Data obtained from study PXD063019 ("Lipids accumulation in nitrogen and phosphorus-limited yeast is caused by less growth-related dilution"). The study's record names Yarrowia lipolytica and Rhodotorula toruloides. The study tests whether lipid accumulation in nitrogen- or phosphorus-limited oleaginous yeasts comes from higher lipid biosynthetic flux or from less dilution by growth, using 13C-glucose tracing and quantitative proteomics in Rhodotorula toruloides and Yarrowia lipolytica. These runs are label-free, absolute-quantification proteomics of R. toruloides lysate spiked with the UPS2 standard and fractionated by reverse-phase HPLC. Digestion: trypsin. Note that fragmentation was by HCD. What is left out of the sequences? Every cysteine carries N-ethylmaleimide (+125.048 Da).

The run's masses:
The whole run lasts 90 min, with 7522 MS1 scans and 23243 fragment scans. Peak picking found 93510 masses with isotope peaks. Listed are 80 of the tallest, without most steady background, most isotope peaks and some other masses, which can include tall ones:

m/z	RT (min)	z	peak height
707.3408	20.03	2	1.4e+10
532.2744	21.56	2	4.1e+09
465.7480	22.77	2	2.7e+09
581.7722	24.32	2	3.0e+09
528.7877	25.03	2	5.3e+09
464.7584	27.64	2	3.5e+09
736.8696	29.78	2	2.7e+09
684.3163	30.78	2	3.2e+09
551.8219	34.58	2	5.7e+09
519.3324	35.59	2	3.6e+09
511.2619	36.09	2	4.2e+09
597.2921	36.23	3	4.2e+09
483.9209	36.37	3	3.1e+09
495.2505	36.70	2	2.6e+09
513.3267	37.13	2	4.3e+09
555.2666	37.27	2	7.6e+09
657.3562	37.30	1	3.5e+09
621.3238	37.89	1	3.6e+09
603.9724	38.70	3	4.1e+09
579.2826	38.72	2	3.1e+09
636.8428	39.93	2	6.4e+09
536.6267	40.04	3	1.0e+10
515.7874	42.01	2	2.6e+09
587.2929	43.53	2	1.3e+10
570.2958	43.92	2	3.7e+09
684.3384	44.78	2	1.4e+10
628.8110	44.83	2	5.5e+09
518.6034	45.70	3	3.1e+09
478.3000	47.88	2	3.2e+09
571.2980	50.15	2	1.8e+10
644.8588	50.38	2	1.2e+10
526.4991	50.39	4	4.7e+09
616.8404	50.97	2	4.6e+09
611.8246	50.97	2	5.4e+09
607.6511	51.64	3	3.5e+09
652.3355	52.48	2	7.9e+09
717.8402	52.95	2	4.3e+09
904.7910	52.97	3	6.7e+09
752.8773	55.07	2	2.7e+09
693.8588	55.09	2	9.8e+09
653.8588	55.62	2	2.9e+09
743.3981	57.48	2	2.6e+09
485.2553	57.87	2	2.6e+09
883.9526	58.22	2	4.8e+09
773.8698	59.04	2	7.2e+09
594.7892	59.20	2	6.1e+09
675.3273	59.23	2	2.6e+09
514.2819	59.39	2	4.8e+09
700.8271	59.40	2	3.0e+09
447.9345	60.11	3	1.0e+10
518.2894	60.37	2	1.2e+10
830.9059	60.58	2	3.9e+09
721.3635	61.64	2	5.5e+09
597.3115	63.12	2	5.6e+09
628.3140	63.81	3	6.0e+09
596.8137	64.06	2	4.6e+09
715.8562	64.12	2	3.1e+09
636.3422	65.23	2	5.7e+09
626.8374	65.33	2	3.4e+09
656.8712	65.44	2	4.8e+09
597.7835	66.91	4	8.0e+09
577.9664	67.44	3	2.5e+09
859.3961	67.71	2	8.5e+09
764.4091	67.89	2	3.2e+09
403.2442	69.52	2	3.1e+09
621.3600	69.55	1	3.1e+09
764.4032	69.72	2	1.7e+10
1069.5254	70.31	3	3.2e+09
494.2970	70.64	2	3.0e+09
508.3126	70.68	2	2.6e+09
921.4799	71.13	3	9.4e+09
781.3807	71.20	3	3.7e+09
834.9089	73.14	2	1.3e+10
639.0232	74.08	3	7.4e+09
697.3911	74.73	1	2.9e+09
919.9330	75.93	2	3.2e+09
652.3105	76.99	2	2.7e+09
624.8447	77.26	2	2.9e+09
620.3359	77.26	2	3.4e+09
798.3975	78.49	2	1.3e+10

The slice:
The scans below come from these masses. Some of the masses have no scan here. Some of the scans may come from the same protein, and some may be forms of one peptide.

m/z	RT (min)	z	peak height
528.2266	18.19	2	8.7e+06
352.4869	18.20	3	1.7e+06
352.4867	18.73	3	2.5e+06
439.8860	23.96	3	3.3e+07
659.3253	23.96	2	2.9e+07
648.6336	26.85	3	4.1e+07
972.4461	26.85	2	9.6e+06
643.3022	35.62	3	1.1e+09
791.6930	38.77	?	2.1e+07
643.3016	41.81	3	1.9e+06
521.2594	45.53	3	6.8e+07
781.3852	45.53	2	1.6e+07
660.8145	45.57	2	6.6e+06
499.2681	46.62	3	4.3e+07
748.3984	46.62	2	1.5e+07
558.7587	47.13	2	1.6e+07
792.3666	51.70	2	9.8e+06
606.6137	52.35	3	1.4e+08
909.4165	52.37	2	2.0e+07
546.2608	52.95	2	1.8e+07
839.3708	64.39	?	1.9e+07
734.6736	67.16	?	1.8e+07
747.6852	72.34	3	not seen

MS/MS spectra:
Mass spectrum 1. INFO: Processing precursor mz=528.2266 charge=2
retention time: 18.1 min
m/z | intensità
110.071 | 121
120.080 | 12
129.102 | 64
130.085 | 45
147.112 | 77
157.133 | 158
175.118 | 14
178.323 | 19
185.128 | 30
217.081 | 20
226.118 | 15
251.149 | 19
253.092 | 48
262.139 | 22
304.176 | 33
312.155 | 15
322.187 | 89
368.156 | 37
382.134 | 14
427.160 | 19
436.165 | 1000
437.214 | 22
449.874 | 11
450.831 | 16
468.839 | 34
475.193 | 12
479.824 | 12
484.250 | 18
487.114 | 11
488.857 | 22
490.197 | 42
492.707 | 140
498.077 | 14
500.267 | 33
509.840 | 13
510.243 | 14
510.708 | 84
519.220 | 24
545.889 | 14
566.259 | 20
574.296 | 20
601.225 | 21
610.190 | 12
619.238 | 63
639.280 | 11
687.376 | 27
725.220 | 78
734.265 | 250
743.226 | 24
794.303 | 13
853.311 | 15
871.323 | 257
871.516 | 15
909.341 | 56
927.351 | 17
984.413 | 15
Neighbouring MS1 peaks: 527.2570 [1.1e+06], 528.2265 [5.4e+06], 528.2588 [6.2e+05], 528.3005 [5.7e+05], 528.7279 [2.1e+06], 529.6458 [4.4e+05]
Possible identities:
  ALHDECDK [0.99]
Fragment assignments:
- imm H, 110.071
- y1-H2O, 129.102
- y1-NH3, 130.085
- y1, 147.112
- a2, 157.133
- b2, 185.128
- LH internal, 251.149
- HD internal, 253.092
- y2, 262.139
- b3-H2O, 304.176
- b3, 322.187
- HDE internal, 382.134
- y6-H2O++, 427.160
- y6++, 436.165
- b4, 437.214
- y3, 490.197
- y7++, 492.707
- prec-H2O++, 519.220
- b5, 566.259
- y4-H2O, 601.225
- HDEC internal, 610.190
- y4, 619.238
- y5, 734.265
- b6, 794.303
- y6-H2O, 853.311
- y6, 871.323
- b7, 909.341
- y7, 984.413

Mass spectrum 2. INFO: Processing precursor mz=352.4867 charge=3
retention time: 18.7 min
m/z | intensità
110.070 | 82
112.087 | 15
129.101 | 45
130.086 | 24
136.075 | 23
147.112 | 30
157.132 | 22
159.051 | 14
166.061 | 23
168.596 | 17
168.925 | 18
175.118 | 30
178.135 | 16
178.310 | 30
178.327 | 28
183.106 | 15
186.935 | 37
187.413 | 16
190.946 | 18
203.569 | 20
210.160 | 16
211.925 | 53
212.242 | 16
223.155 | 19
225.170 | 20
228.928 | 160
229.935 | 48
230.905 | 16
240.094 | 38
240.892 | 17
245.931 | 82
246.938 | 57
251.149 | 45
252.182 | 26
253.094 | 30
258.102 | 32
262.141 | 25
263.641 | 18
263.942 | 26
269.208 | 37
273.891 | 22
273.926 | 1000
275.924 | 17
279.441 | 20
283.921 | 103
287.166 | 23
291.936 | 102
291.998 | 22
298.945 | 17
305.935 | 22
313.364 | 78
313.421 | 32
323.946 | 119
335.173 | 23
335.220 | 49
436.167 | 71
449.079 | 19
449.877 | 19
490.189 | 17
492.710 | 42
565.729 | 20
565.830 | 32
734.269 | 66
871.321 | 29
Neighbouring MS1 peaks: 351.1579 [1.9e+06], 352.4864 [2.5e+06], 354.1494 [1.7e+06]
The same neutral mass as scan 1, at another charge. Recurring here: that scan's y1, y2, y5, y6, y6++ and y7++.
Possible identities:
  ALHDECDK [0.90]
Fragment assignments:
- imm H, 110.070
- y1-H2O, 129.101
- y1-NH3, 130.086
- y1, 147.112
- a2, 157.132
- y2, 262.141
- y6++, 436.167
- y7++, 492.710
- y5, 734.269
- y6, 871.321

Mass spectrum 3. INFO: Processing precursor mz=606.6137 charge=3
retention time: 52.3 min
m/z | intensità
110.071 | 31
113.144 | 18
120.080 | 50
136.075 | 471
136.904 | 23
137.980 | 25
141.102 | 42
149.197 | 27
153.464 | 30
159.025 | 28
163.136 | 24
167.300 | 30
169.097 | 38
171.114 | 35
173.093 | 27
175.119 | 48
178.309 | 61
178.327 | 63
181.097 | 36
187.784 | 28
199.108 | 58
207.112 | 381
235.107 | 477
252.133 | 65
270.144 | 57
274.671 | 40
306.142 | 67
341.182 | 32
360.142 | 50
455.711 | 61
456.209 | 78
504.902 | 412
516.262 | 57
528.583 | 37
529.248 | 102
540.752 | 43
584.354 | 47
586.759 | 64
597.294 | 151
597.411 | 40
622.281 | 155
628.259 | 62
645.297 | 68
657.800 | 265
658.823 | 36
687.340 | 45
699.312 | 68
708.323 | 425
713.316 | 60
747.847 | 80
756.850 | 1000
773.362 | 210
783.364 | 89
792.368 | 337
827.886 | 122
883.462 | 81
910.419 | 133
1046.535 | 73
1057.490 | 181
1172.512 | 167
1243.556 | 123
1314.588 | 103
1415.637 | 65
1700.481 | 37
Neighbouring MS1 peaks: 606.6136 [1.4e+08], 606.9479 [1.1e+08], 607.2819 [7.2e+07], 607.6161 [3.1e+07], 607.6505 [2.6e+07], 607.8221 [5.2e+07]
Possible identities:
  YAAPTAADFHQECIR [0.99]
Fragment assignments:
- imm H, 110.071
- imm F, 120.080
- imm Y, 136.075
- AP-CO internal, 141.102
- AP internal, 169.097
- PT-CO internal, 171.114
- TA internal, 173.093
- y1, 175.119
- PT-H2O internal, 181.097
- PT internal, 199.108
- a2, 207.112
- b2, 235.107
- APT-H2O internal, 252.133
- APT internal, 270.144
- b3, 306.142
- AAPT internal, 341.182
- y6++, 455.711
- PTAAD internal, 456.209
- y12+++, 504.902
- y3, 516.262
- y13+++, 528.583
- y7++, 529.248
- y8++, 586.759
- y9++, 622.281
- y4, 645.297
- y10++, 657.800
- y11-H2O++, 699.312
- y11++, 708.323
- y12-H2O++, 747.847
- y12++, 756.850
- y5, 773.362
- y13-H2O++, 783.364
- y13++, 792.368
- y14++, 827.886
- y6, 910.419
- y7, 1057.490
- y8, 1172.512
- y9, 1243.556
- y10, 1314.588
- y11, 1415.637

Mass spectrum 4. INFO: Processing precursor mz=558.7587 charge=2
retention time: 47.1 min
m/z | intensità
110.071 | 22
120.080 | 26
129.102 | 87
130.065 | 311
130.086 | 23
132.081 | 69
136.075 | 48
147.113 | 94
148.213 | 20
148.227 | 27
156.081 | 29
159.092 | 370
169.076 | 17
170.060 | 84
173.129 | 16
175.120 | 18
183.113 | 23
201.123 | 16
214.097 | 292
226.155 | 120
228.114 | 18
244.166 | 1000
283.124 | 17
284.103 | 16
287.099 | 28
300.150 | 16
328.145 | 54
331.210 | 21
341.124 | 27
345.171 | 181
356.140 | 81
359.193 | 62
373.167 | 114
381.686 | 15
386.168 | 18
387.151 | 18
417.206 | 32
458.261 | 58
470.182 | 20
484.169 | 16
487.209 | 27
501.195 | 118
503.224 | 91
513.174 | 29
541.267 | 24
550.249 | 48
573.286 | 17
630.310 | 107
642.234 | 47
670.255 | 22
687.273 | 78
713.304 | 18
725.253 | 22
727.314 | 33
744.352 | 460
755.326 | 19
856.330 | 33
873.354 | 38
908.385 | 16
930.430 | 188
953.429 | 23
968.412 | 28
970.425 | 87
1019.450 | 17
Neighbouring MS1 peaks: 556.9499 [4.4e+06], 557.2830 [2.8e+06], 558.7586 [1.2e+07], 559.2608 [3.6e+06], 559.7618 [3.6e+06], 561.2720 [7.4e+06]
Possible identities:
  WWNGDVDPK [0.99]
Fragment assignments:
- y1-H2O, 129.102
- y1-NH3, 130.086
- y1, 147.113
- imm W, 159.092
- y2-H2O, 226.155
- y2, 244.166
- NGD internal, 287.099
- a2, 345.171
- y3, 359.193
- b2, 373.167
- NGDV internal, 386.168
- GDVD internal, 387.151
- y4, 458.261
- b3-NH3, 470.182
- b3, 487.209
- prec-NH3++, 550.249
- y5, 573.286
- y6, 630.310
- b5-NH3, 642.234
- y7, 744.352
- b7-NH3, 856.330
- b7, 873.354
- y8, 930.430

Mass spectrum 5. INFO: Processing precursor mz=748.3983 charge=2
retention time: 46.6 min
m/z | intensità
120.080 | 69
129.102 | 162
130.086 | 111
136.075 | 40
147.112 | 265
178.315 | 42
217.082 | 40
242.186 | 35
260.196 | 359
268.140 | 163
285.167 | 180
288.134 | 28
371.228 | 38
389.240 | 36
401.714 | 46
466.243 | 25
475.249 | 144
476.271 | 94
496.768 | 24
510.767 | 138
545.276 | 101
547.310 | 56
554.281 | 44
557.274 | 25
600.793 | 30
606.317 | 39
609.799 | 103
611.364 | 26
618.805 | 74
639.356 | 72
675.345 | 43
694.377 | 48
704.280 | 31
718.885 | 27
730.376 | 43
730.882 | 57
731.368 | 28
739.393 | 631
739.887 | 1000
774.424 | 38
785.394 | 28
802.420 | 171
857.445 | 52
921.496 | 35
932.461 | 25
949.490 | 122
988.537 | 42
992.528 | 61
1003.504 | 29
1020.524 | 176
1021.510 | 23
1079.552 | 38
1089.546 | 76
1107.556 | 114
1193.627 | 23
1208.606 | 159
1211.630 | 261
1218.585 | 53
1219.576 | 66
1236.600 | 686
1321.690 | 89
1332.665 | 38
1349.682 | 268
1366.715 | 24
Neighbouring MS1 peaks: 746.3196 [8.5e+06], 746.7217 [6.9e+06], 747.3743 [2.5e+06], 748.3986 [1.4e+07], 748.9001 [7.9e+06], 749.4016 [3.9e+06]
Possible identities:
  QRPGTVYFASELK [0.99]
Fragment assignments:
- imm F, 120.080
- y1-H2O, 129.102
- y1-NH3, 130.086
- imm Y, 136.075
- y1, 147.112
- SE internal, 217.082
- y2-H2O, 242.186
- y2, 260.196
- b2-NH3, 268.140
- b2, 285.167
- y3-H2O, 371.228
- y3, 389.240
- b7++, 401.714
- b8-H2O++, 466.243
- b8++, 475.249
- y4, 476.271
- b9++, 510.767
- b10-H2O++, 545.276
- y5, 547.310
- b10++, 554.281
- y11++, 606.317
- b11-H2O++, 609.799
- a6, 611.364
- b11++, 618.805
- b6, 639.356
- b12++, 675.345
- y6, 694.377
- prec-H2O++, 739.393
- prec-NH3++, 739.887
- a7, 774.424
- b7-NH3, 785.394
- b7, 802.420
- y7, 857.445
- a8, 921.496
- b8-NH3, 932.461
- b8, 949.490
- a9, 992.528
- b9-NH3, 1003.504
- b9, 1020.524
- b10-H2O, 1089.546
- b10, 1107.556
- y11-H2O, 1193.627
- a11, 1208.606
- y11, 1211.630
- b11-H2O, 1218.585
- b11-NH3, 1219.576
- b11, 1236.600
- a12, 1321.690
- b12-NH3, 1332.665
- b12, 1349.682

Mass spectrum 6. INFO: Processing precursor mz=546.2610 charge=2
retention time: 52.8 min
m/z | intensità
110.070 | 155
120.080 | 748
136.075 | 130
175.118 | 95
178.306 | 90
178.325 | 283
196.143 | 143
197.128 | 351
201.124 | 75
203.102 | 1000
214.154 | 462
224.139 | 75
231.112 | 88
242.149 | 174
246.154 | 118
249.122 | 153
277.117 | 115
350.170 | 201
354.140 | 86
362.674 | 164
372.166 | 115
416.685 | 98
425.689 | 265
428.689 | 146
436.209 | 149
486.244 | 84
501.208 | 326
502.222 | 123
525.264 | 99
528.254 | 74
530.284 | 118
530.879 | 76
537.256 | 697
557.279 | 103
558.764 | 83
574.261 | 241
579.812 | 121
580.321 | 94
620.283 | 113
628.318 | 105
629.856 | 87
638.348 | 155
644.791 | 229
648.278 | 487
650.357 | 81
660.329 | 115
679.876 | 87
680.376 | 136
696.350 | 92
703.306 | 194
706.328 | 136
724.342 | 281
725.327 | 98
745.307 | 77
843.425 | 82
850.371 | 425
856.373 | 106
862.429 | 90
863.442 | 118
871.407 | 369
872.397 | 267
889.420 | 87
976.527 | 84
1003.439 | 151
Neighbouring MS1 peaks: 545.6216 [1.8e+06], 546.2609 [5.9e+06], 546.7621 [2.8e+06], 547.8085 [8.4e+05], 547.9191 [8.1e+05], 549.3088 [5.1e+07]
Possible identities:
  QIFESHFPS [0.98]
Fragment assignments:
- imm H, 110.070
- imm F, 120.080
- y2, 203.102
- a2, 214.154
- b2-H2O, 224.139
- b2, 242.149
- FE-CO internal, 249.122
- FE internal, 277.117
- y3, 350.170
- ESH internal, 354.140
- b6-H2O++, 362.674
- SHF internal, 372.166
- y7-H2O++, 416.685
- y7++, 425.689
- b7-H2O++, 436.209
- FESH internal, 501.208
- prec-H2O++, 537.256
- y5, 574.261
- y6, 703.306
- b6-H2O, 724.342
- b6-NH3, 725.327
- y7, 850.371
- b7-H2O, 871.407
- b7-NH3, 872.397
- b7, 889.420

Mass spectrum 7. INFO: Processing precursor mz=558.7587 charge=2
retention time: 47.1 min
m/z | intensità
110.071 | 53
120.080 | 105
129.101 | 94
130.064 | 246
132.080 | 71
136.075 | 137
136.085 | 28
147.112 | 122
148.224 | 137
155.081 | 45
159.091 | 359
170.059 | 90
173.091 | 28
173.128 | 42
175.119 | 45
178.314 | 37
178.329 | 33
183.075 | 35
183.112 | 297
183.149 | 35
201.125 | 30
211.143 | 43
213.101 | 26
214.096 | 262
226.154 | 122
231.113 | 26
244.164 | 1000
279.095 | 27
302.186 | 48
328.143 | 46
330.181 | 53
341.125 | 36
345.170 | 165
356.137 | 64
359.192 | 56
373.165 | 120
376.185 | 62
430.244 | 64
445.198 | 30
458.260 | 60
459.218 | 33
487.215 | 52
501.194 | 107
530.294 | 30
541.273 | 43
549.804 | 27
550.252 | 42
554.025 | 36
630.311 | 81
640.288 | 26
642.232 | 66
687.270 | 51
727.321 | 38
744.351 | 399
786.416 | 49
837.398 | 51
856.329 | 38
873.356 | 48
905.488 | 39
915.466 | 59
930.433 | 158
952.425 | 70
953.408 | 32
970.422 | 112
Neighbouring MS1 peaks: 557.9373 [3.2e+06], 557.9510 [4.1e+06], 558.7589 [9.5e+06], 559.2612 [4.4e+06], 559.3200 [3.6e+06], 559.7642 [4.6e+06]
The same precursor as scan 4 and at about the same time. The peaks in common include scan 4's b7, y1, y2, y3, y4, y6, y7 and y8.
Possible identities:
  WWNGDVDPK [0.99]
Fragment assignments:
- y1-H2O, 129.101
- y1, 147.112
- imm W, 159.091
- y2-H2O, 226.154
- y2, 244.164
- a2, 345.170
- y3, 359.192
- b2, 373.165
- y4, 458.260
- a3, 459.218
- b3, 487.215
- prec-NH3++, 550.252
- y6, 630.311
- b5-NH3, 642.232
- y7-NH3, 727.321
- y7, 744.351
- b7-NH3, 856.329
- b7, 873.356
- y8, 930.433
- b8, 970.422

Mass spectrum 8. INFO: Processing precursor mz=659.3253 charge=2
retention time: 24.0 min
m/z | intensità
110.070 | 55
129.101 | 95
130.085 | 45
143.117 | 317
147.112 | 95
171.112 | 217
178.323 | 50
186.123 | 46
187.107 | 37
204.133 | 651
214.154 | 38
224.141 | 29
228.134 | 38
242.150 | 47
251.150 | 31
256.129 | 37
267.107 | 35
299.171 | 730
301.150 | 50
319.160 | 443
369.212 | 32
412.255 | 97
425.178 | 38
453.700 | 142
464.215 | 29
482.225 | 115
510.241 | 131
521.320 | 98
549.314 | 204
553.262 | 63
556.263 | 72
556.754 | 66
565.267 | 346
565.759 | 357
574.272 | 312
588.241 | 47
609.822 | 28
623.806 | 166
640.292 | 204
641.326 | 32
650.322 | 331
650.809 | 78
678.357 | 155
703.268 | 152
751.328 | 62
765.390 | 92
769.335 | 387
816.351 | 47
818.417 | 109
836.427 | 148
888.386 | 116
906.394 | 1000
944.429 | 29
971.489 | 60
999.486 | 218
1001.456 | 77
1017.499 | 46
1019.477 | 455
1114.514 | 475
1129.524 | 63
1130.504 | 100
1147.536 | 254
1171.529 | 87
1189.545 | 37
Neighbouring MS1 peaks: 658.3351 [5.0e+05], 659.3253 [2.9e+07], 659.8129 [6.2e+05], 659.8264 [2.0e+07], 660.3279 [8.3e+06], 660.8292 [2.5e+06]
Possible identities:
  AVQIHESAYDGK [0.99]
Fragment assignments:
- imm H, 110.070
- y1-H2O, 129.101
- y1-NH3, 130.085
- a2, 143.117
- y1, 147.112
- b2, 171.112
- y2-H2O, 186.123
- y2-NH3, 187.107
- y2, 204.133
- QI-CO internal, 214.154
- VQ internal, 228.134
- QI internal, 242.150
- IH internal, 251.150
- HE internal, 267.107
- b3, 299.171
- y3-H2O, 301.150
- y3, 319.160
- b4, 412.255
- HESA internal, 425.178
- y8++, 453.700
- y4-H2O, 464.215
- y4, 482.225
- y9++, 510.241
- a5, 521.320
- b5, 549.314
- y5, 553.262
- y10-H2O++, 565.267
- y10-NH3++, 565.759
- y10++, 574.272
- y11++, 623.806
- y6, 640.292
- prec-H2O++, 650.322
- prec-NH3++, 650.809
- b6, 678.357
- y7-H2O, 751.328
- b7, 765.390
- y7, 769.335
- b8-H2O, 818.417
- b8, 836.427
- y8-H2O, 888.386
- y8, 906.394
- a9, 971.489
- b9, 999.486
- y9-H2O, 1001.456
- y9, 1019.477
- b10, 1114.514
- y10-H2O, 1129.524
- y10-NH3, 1130.504
- y10, 1147.536
- b11, 1171.529

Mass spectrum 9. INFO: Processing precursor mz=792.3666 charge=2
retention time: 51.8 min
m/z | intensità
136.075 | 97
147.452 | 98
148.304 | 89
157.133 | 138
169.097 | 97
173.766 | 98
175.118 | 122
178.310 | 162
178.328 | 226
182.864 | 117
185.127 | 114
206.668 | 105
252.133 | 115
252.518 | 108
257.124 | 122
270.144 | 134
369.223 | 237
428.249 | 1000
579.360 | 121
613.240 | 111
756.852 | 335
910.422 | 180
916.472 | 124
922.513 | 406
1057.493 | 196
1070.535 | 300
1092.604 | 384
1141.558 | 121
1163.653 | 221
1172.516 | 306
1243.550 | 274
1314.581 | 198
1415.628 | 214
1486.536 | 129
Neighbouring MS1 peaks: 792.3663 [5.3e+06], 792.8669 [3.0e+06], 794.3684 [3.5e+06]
Against scan 3, this peptide measures about 234.10 Da lighter. The peaks in common include scan 3's y1, y6, y7, y8, y9, y10, y11 and y12++.
Possible identities:
  APTAADFHQECIR [0.99]
Fragment assignments:
- b2, 169.097
- y1, 175.118
- b3-H2O, 252.133
- b3, 270.144
- y12++, 756.852
- y6, 910.422
- y7, 1057.493
- y8, 1172.516
- y9, 1243.550
- y10, 1314.581
- y11, 1415.628

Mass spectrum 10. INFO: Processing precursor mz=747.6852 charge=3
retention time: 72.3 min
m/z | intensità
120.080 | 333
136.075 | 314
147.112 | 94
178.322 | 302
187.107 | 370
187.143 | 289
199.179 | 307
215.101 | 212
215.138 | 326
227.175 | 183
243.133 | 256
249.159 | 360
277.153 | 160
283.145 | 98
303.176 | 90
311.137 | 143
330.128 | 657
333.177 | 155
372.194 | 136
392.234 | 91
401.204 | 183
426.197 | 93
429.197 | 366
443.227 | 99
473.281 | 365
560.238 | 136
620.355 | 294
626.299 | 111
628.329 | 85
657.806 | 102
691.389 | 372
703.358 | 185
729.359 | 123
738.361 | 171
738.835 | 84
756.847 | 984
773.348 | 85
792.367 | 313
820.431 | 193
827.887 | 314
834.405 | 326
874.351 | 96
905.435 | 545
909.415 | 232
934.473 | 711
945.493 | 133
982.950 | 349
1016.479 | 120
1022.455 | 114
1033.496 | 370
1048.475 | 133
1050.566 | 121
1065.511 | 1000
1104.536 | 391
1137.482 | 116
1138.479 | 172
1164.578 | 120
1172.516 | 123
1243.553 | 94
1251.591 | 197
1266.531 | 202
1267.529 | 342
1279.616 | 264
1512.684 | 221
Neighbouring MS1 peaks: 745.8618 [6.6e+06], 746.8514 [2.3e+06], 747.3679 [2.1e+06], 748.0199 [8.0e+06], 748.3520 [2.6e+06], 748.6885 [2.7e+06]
Compared with scan 3, this peptide measures about 423.21 Da heavier. The peaks in common include scan 3's y8, y9, y10++, y12++, y13++ and y14++. Moved by the same mass: that scan's b3 to 729.359 (b6 here).
Possible identities:
  LYFYAAPTAADFHQECIR [0.99]
Fragment assignments:
- imm F, 120.080
- imm Y, 136.075
- a2, 249.159
- b2, 277.153
- y10++, 657.806
- b6, 729.359
- y12++, 756.847
- y13++, 792.367
- y14++, 827.887
- y15++, 909.415
- y16++, 982.950
- y8, 1172.516
- y9, 1243.553
- y12, 1512.684

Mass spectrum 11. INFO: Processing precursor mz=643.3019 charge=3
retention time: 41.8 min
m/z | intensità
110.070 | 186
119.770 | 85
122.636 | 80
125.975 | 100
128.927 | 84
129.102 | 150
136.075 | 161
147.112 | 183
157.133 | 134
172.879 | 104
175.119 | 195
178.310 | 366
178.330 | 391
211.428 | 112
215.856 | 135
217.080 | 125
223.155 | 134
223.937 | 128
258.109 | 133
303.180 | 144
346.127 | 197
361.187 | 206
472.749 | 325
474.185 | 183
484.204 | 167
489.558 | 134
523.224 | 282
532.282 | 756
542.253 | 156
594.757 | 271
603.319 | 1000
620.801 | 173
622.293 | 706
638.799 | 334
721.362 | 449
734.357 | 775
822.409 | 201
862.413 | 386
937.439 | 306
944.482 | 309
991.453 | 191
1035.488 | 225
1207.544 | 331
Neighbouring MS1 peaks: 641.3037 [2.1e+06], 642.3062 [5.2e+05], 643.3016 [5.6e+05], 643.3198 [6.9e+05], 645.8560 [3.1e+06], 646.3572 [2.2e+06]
Possible identities:
  DHAAQVVTDEQMASAAQR [0.99]
Fragment assignments:
- imm H, 110.070
- y1, 175.119
- TD internal, 217.080
- EQ internal, 258.109
- y2, 303.180
- b7++, 361.187
- TDEQ internal, 474.185
- b5, 523.224
- y5, 532.282
- y6, 603.319
- b6, 622.293
- b7, 721.362
- y7, 734.357
- b8, 822.409
- y8, 862.413
- b9, 937.439
- y9, 991.453
- y11, 1207.544

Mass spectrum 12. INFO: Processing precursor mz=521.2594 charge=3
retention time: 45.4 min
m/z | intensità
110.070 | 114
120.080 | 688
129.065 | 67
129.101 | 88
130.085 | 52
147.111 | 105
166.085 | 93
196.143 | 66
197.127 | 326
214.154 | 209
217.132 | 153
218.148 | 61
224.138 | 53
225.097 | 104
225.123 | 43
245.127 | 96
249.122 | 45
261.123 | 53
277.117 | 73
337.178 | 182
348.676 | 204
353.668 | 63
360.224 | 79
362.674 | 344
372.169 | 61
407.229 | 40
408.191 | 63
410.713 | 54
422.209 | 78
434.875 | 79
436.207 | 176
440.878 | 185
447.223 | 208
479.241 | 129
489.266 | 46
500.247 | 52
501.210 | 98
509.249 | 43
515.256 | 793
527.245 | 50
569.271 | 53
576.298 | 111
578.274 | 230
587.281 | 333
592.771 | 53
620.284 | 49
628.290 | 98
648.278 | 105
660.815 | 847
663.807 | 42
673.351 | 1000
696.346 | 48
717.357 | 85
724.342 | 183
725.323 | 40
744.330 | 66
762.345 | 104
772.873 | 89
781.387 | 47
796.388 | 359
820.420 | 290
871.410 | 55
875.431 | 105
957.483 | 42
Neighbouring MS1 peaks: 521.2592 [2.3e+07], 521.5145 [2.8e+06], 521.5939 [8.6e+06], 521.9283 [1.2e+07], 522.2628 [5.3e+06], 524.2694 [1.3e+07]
Against scan 6, this peptide measures about 470.25 Da heavier. Moved by the same mass, divided by the ion's charge: that scan's y2 to 673.351 (y7 here), y3 to 820.420 (y8 here), y7++ to 660.815 (y12++ here).
Possible identities:
  QIFESHFPSEAAAK [0.99]
Fragment assignments:
- imm H, 110.070
- imm F, 120.080
- y1-H2O, 129.101
- y1-NH3, 130.085
- y1, 147.111
- a2, 214.154
- FP-CO internal, 217.132
- y2, 218.148
- b2-H2O, 224.138
- SH internal, 225.097
- b2-NH3, 225.123
- FP internal, 245.127
- FE-CO internal, 249.122
- FE internal, 277.117
- y7++, 337.178
- y4, 360.224
- b6-H2O++, 362.674
- SHF internal, 372.169
- y8++, 410.713
- b7-H2O++, 436.207
- y12+++, 440.878
- y9++, 479.241
- y5, 489.266
- b4-H2O, 500.247
- FESH internal, 501.210
- prec-H2O+++, 515.256
- PSEAAA internal, 527.245
- y6, 576.298
- y11-H2O++, 578.274
- y11++, 587.281
- b10-H2O++, 592.771
- b11-H2O++, 628.290
- y12++, 660.815
- b12-H2O++, 663.807
- y7, 673.351
- y13++, 717.357
- b6-H2O, 724.342
- b6-NH3, 725.323
- prec++, 781.387
- y8, 820.420
- b7-H2O, 871.410
- y9, 957.483

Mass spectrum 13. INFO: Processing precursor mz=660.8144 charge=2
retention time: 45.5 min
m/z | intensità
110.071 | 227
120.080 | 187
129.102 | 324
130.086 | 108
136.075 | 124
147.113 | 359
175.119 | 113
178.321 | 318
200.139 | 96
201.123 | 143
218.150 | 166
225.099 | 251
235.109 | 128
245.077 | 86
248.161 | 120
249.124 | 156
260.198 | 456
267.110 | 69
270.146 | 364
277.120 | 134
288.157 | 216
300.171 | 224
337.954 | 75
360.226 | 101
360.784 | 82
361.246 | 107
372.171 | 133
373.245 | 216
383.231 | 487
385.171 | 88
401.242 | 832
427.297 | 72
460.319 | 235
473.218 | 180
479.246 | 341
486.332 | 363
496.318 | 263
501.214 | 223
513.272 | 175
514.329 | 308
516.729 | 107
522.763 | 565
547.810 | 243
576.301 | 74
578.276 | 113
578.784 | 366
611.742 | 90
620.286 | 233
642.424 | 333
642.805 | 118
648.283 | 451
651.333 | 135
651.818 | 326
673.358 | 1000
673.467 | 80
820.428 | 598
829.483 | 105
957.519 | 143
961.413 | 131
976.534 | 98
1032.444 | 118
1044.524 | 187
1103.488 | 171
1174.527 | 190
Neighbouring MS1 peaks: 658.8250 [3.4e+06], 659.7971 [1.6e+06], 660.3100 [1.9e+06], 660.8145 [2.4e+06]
Against scan 12, this peptide measures about 241.14 Da lighter. Shared peaks include scan 12's y1, y2, y4, y6, y7, y8 and y9++.
Possible identities:
  FESHFPSEAAAK [0.99]
Fragment assignments:
- imm H, 110.071
- imm F, 120.080
- y1-H2O, 129.102
- y1-NH3, 130.086
- y1, 147.113
- y2-H2O, 200.139
- y2-NH3, 201.123
- y2, 218.150
- SH internal, 225.099
- a2, 249.124
- b2, 277.120
- y4, 360.226
- SHF internal, 372.171
- a4, 473.218
- y9++, 479.246
- b4, 501.214
- b9++, 516.729
- y10++, 522.763
- y6, 576.301
- y11-H2O++, 578.276
- a5, 620.286
- b5, 648.283
- prec-H2O++, 651.818
- y7, 673.358
- y8, 820.428
- b8, 961.413
- b9, 1032.444
- y10, 1044.524
- b10, 1103.488
- b11, 1174.527

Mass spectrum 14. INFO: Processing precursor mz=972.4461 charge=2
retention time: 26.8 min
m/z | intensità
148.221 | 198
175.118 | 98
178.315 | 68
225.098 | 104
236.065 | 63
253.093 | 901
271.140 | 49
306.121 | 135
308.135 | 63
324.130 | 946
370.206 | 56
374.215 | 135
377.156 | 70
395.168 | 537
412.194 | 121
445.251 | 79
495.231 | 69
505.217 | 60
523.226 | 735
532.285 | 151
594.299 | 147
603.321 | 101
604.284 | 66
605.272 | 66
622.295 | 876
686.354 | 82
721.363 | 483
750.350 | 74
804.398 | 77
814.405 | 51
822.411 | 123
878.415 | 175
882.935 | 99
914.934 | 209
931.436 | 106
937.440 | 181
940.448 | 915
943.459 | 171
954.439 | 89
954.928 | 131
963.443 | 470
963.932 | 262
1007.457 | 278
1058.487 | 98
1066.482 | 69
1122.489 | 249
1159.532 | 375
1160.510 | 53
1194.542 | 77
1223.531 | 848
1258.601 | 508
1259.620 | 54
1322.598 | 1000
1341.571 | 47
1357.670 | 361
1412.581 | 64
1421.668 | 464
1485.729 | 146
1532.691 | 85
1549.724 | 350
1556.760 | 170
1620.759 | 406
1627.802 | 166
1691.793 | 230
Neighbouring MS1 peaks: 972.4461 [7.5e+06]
Compared with scan 11, the neutral mass is about 15.99 Da heavier. Shared peaks include scan 11's b5, b6, b7, b8, b9, y1, y5 and y6. Moved by the same mass: scan 11's y7 to 750.350, y8 to 878.415, y9 to 1007.457, y11 to 1223.531.
Possible identities:
  DHAAQVVTDEQM(ox)ASAAQR [0.99]
Fragment assignments:
- y1, 175.118
- a2, 225.098
- b2, 253.093
- AAQ internal, 271.140
- b3-H2O, 306.121
- b3, 324.130
- AAQV internal, 370.206
- y3, 374.215
- b4-H2O, 377.156
- b4, 395.168
- y4, 445.251
- y9-H2O++, 495.231
- b5-H2O, 505.217
- b5, 523.226
- y5, 532.285
- a6, 594.299
- y6, 603.321
- b6-H2O, 604.284
- b6-NH3, 605.272
- b6, 622.295
- y7-CH4SO, 686.354
- b7, 721.363
- y7, 750.350
- b8-H2O, 804.398
- b8, 822.411
- y8, 878.415
- y17-CH4SO++, 882.935
- y17++, 914.934
- b9, 937.440
- prec-CH4SO++, 940.448
- y9-CH4SO, 943.459
- prec-H2O++, 963.443
- prec-NH3++, 963.932
- y9, 1007.457
- y10-CH4SO, 1058.487
- b10, 1066.482
- y10, 1122.489
- y11-CH4SO, 1159.532
- b11, 1194.542
- y11, 1223.531
- y12-CH4SO, 1258.601
- y12, 1322.598
- b12, 1341.571
- y13-CH4SO, 1357.670
- y13, 1421.668
- y14-CH4SO, 1485.729
- y14-NH3, 1532.691
- y14, 1549.724
- y15-CH4SO, 1556.760
- y15, 1620.759
- y16-CH4SO, 1627.802
- y16, 1691.793

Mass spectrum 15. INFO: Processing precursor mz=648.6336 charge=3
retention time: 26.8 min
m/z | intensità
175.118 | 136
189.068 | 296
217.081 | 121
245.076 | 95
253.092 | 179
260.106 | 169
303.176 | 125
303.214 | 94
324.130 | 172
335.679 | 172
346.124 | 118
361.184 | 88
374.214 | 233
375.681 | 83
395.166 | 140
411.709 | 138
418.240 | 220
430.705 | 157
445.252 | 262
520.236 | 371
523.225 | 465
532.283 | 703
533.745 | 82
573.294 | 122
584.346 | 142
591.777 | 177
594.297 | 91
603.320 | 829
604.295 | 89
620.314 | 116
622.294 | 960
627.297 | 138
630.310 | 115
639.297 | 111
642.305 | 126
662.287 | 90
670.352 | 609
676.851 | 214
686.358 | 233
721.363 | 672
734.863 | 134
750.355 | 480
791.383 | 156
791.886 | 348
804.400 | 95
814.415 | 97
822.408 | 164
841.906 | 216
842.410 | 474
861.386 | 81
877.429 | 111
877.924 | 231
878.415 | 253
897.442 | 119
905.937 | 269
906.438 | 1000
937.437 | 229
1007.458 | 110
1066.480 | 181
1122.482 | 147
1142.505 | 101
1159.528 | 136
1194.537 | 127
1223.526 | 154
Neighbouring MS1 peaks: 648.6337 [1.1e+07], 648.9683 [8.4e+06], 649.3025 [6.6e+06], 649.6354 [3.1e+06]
Same neutral mass as scan 14, in a different charge state and at about the same time. Shared peaks include that scan's y4, y5, y6, y7, y8, y9, y10 and y11.
Possible identities:
  DHAAQVVTDEQM(ox)ASAAQR [0.99]
Fragment assignments:
- y1, 175.118
- TD internal, 217.081
- DE internal, 245.076
- b2, 253.092
- y2, 303.176
- b3, 324.130
- TDE internal, 346.124
- b7++, 361.184
- y3, 374.214
- y7++, 375.681
- b4, 395.166
- b8++, 411.709
- y8-H2O++, 430.705
- y4, 445.252
- b5, 523.225
- y5, 532.283
- b10++, 533.745
- a6, 594.297
- y6, 603.320
- b6, 622.294
- prec-CH4SO+++, 627.297
- b12-H2O++, 662.287
- y7-CH4SO, 686.358
- b7, 721.363
- y7, 750.355
- b8-H2O, 804.400
- y8-CH4SO, 814.415
- b8, 822.408
- y8-NH3, 861.386
- y8, 878.415
- b9, 937.437
- y9, 1007.458
- b10, 1066.480
- y10, 1122.482
- y11-CH4SO, 1159.528
- b11, 1194.537
- y11, 1223.526

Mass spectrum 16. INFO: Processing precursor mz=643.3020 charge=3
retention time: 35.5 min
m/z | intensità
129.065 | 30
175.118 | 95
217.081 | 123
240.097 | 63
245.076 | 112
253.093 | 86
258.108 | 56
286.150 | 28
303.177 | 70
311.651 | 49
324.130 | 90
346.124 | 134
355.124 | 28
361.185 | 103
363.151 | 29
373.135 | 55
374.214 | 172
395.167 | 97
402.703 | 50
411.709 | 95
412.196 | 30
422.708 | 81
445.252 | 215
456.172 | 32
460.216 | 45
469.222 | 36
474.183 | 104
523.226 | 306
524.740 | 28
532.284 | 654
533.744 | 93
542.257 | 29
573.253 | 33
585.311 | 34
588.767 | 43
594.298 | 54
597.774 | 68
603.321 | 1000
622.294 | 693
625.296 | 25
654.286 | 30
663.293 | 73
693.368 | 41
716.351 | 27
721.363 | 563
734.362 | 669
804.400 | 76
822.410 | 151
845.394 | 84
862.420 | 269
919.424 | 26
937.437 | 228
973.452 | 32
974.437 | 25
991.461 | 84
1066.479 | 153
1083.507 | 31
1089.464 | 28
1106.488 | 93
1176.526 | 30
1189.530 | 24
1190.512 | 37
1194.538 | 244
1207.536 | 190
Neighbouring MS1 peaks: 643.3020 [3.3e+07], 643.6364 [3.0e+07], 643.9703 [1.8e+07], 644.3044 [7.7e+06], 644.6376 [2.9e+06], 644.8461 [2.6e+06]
Same precursor as scan 11, but 6 min earlier. Shared peaks include scan 11's y1, y2, y5, y6, y7, y8, y9 and y11.
Possible identities:
  DHAAQVVTDEQMASAAQR [0.98]
Fragment assignments:
- y1, 175.118
- TD internal, 217.081
- EQ-H2O internal, 240.097
- DE internal, 245.076
- b2, 253.093
- EQ internal, 258.108
- y2-NH3, 286.150
- y2, 303.177
- b6++, 311.651
- b3, 324.130
- TDE internal, 346.124
- DEQ-H2O internal, 355.124
- b7++, 361.185
- DEQ internal, 373.135
- y3, 374.214
- b4, 395.167
- b8-H2O++, 402.703
- b8++, 411.709
- y8-H2O++, 422.708
- y4, 445.252
- b9-H2O++, 460.216
- b9++, 469.222
- TDEQ internal, 474.183
- b5, 523.226
- b10-H2O++, 524.740
- y5, 532.284
- b10++, 533.744
- y6-H2O, 585.311
- b11-H2O++, 588.767
- a6, 594.298
- b11++, 597.774
- y6, 603.321
- b6, 622.294
- b12-H2O++, 654.286
- b12++, 663.293
- a7, 693.368
- y7-H2O, 716.351
- b7, 721.363
- y7, 734.362
- b8-H2O, 804.400
- b8, 822.410
- y8-NH3, 845.394
- y8, 862.420
- b9-H2O, 919.424
- b9, 937.437
- y9-H2O, 973.452
- y9-NH3, 974.437
- y9, 991.461
- b10, 1066.479
- y10-NH3, 1089.464
- y10, 1106.488
- b11-H2O, 1176.526
- y11-H2O, 1189.530
- y11-NH3, 1190.512
- b11, 1194.538
- y11, 1207.536

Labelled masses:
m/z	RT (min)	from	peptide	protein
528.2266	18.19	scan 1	ALHDECDK	asparagine synthase (glutamine-hydrolyzing) (A0A2T0A6F3)
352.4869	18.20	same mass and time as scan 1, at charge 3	ALHDECDK	asparagine synthase (glutamine-hydrolyzing) (A0A2T0A6F3)
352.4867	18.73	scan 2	ALHDECDK	asparagine synthase (glutamine-hydrolyzing) (A0A2T0A6F3)
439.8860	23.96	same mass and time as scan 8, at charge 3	AVQIHESAYDGK	asparagine synthase (glutamine-hydrolyzing) (A0A2T0A6F3)
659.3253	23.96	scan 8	AVQIHESAYDGK	asparagine synthase (glutamine-hydrolyzing) (A0A2T0A6F3)
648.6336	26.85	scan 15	DHAAQVVTDEQM(ox)ASAAQR	asparagine synthase (glutamine-hydrolyzing) (A0A2T0A6F3)
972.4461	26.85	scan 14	DHAAQVVTDEQM(ox)ASAAQR	asparagine synthase (glutamine-hydrolyzing) (A0A2T0A6F3)
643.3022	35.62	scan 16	DHAAQVVTDEQMASAAQR	asparagine synthase (glutamine-hydrolyzing) (A0A2T0A6F3)
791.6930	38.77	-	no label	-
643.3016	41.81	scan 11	DHAAQVVTDEQMASAAQR	asparagine synthase (glutamine-hydrolyzing) (A0A2T0A6F3)
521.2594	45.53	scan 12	QIFESHFPSEAAAK	asparagine synthase (glutamine-hydrolyzing) (A0A2T0A6F3)
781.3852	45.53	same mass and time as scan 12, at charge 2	QIFESHFPSEAAAK	asparagine synthase (glutamine-hydrolyzing) (A0A2T0A6F3)
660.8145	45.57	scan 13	FESHFPSEAAAK	asparagine synthase (glutamine-hydrolyzing) (A0A2T0A6F3)
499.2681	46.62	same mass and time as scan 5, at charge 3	QRPGTVYFASELK	asparagine synthase (glutamine-hydrolyzing) (A0A2T0A6F3)
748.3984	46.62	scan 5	QRPGTVYFASELK	asparagine synthase (glutamine-hydrolyzing) (A0A2T0A6F3)
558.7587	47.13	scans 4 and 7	WWNGDVDPK	asparagine synthase (glutamine-hydrolyzing) (A0A2T0A6F3)
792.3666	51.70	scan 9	APTAADFHQECIR	asparagine synthase (glutamine-hydrolyzing) (A0A2T0A6F3)
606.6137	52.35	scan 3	YAAPTAADFHQECIR	asparagine synthase (glutamine-hydrolyzing) (A0A2T0A6F3)
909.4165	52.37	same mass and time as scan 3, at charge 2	YAAPTAADFHQECIR	asparagine synthase (glutamine-hydrolyzing) (A0A2T0A6F3)
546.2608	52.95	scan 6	QIFESHFPS	asparagine synthase (glutamine-hydrolyzing) (A0A2T0A6F3)
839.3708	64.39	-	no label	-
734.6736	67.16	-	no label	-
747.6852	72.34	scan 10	LYFYAAPTAADFHQECIR	asparagine synthase (glutamine-hydrolyzing) (A0A2T0A6F3)

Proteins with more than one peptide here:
- Scans 1, 2, 3, 4, 5, 6, 7, 8, 9, 10, 11, 12, 13, 14, 15 and 16: 11 peptides of asparagine synthase (glutamine-hydrolyzing) (AAT19DRAFT_15137, A0A2T0A6F3). These scans cover residues 156-176, 201-209, 397-414, 523-540, 556-569 and 590-601 of its 605 residues.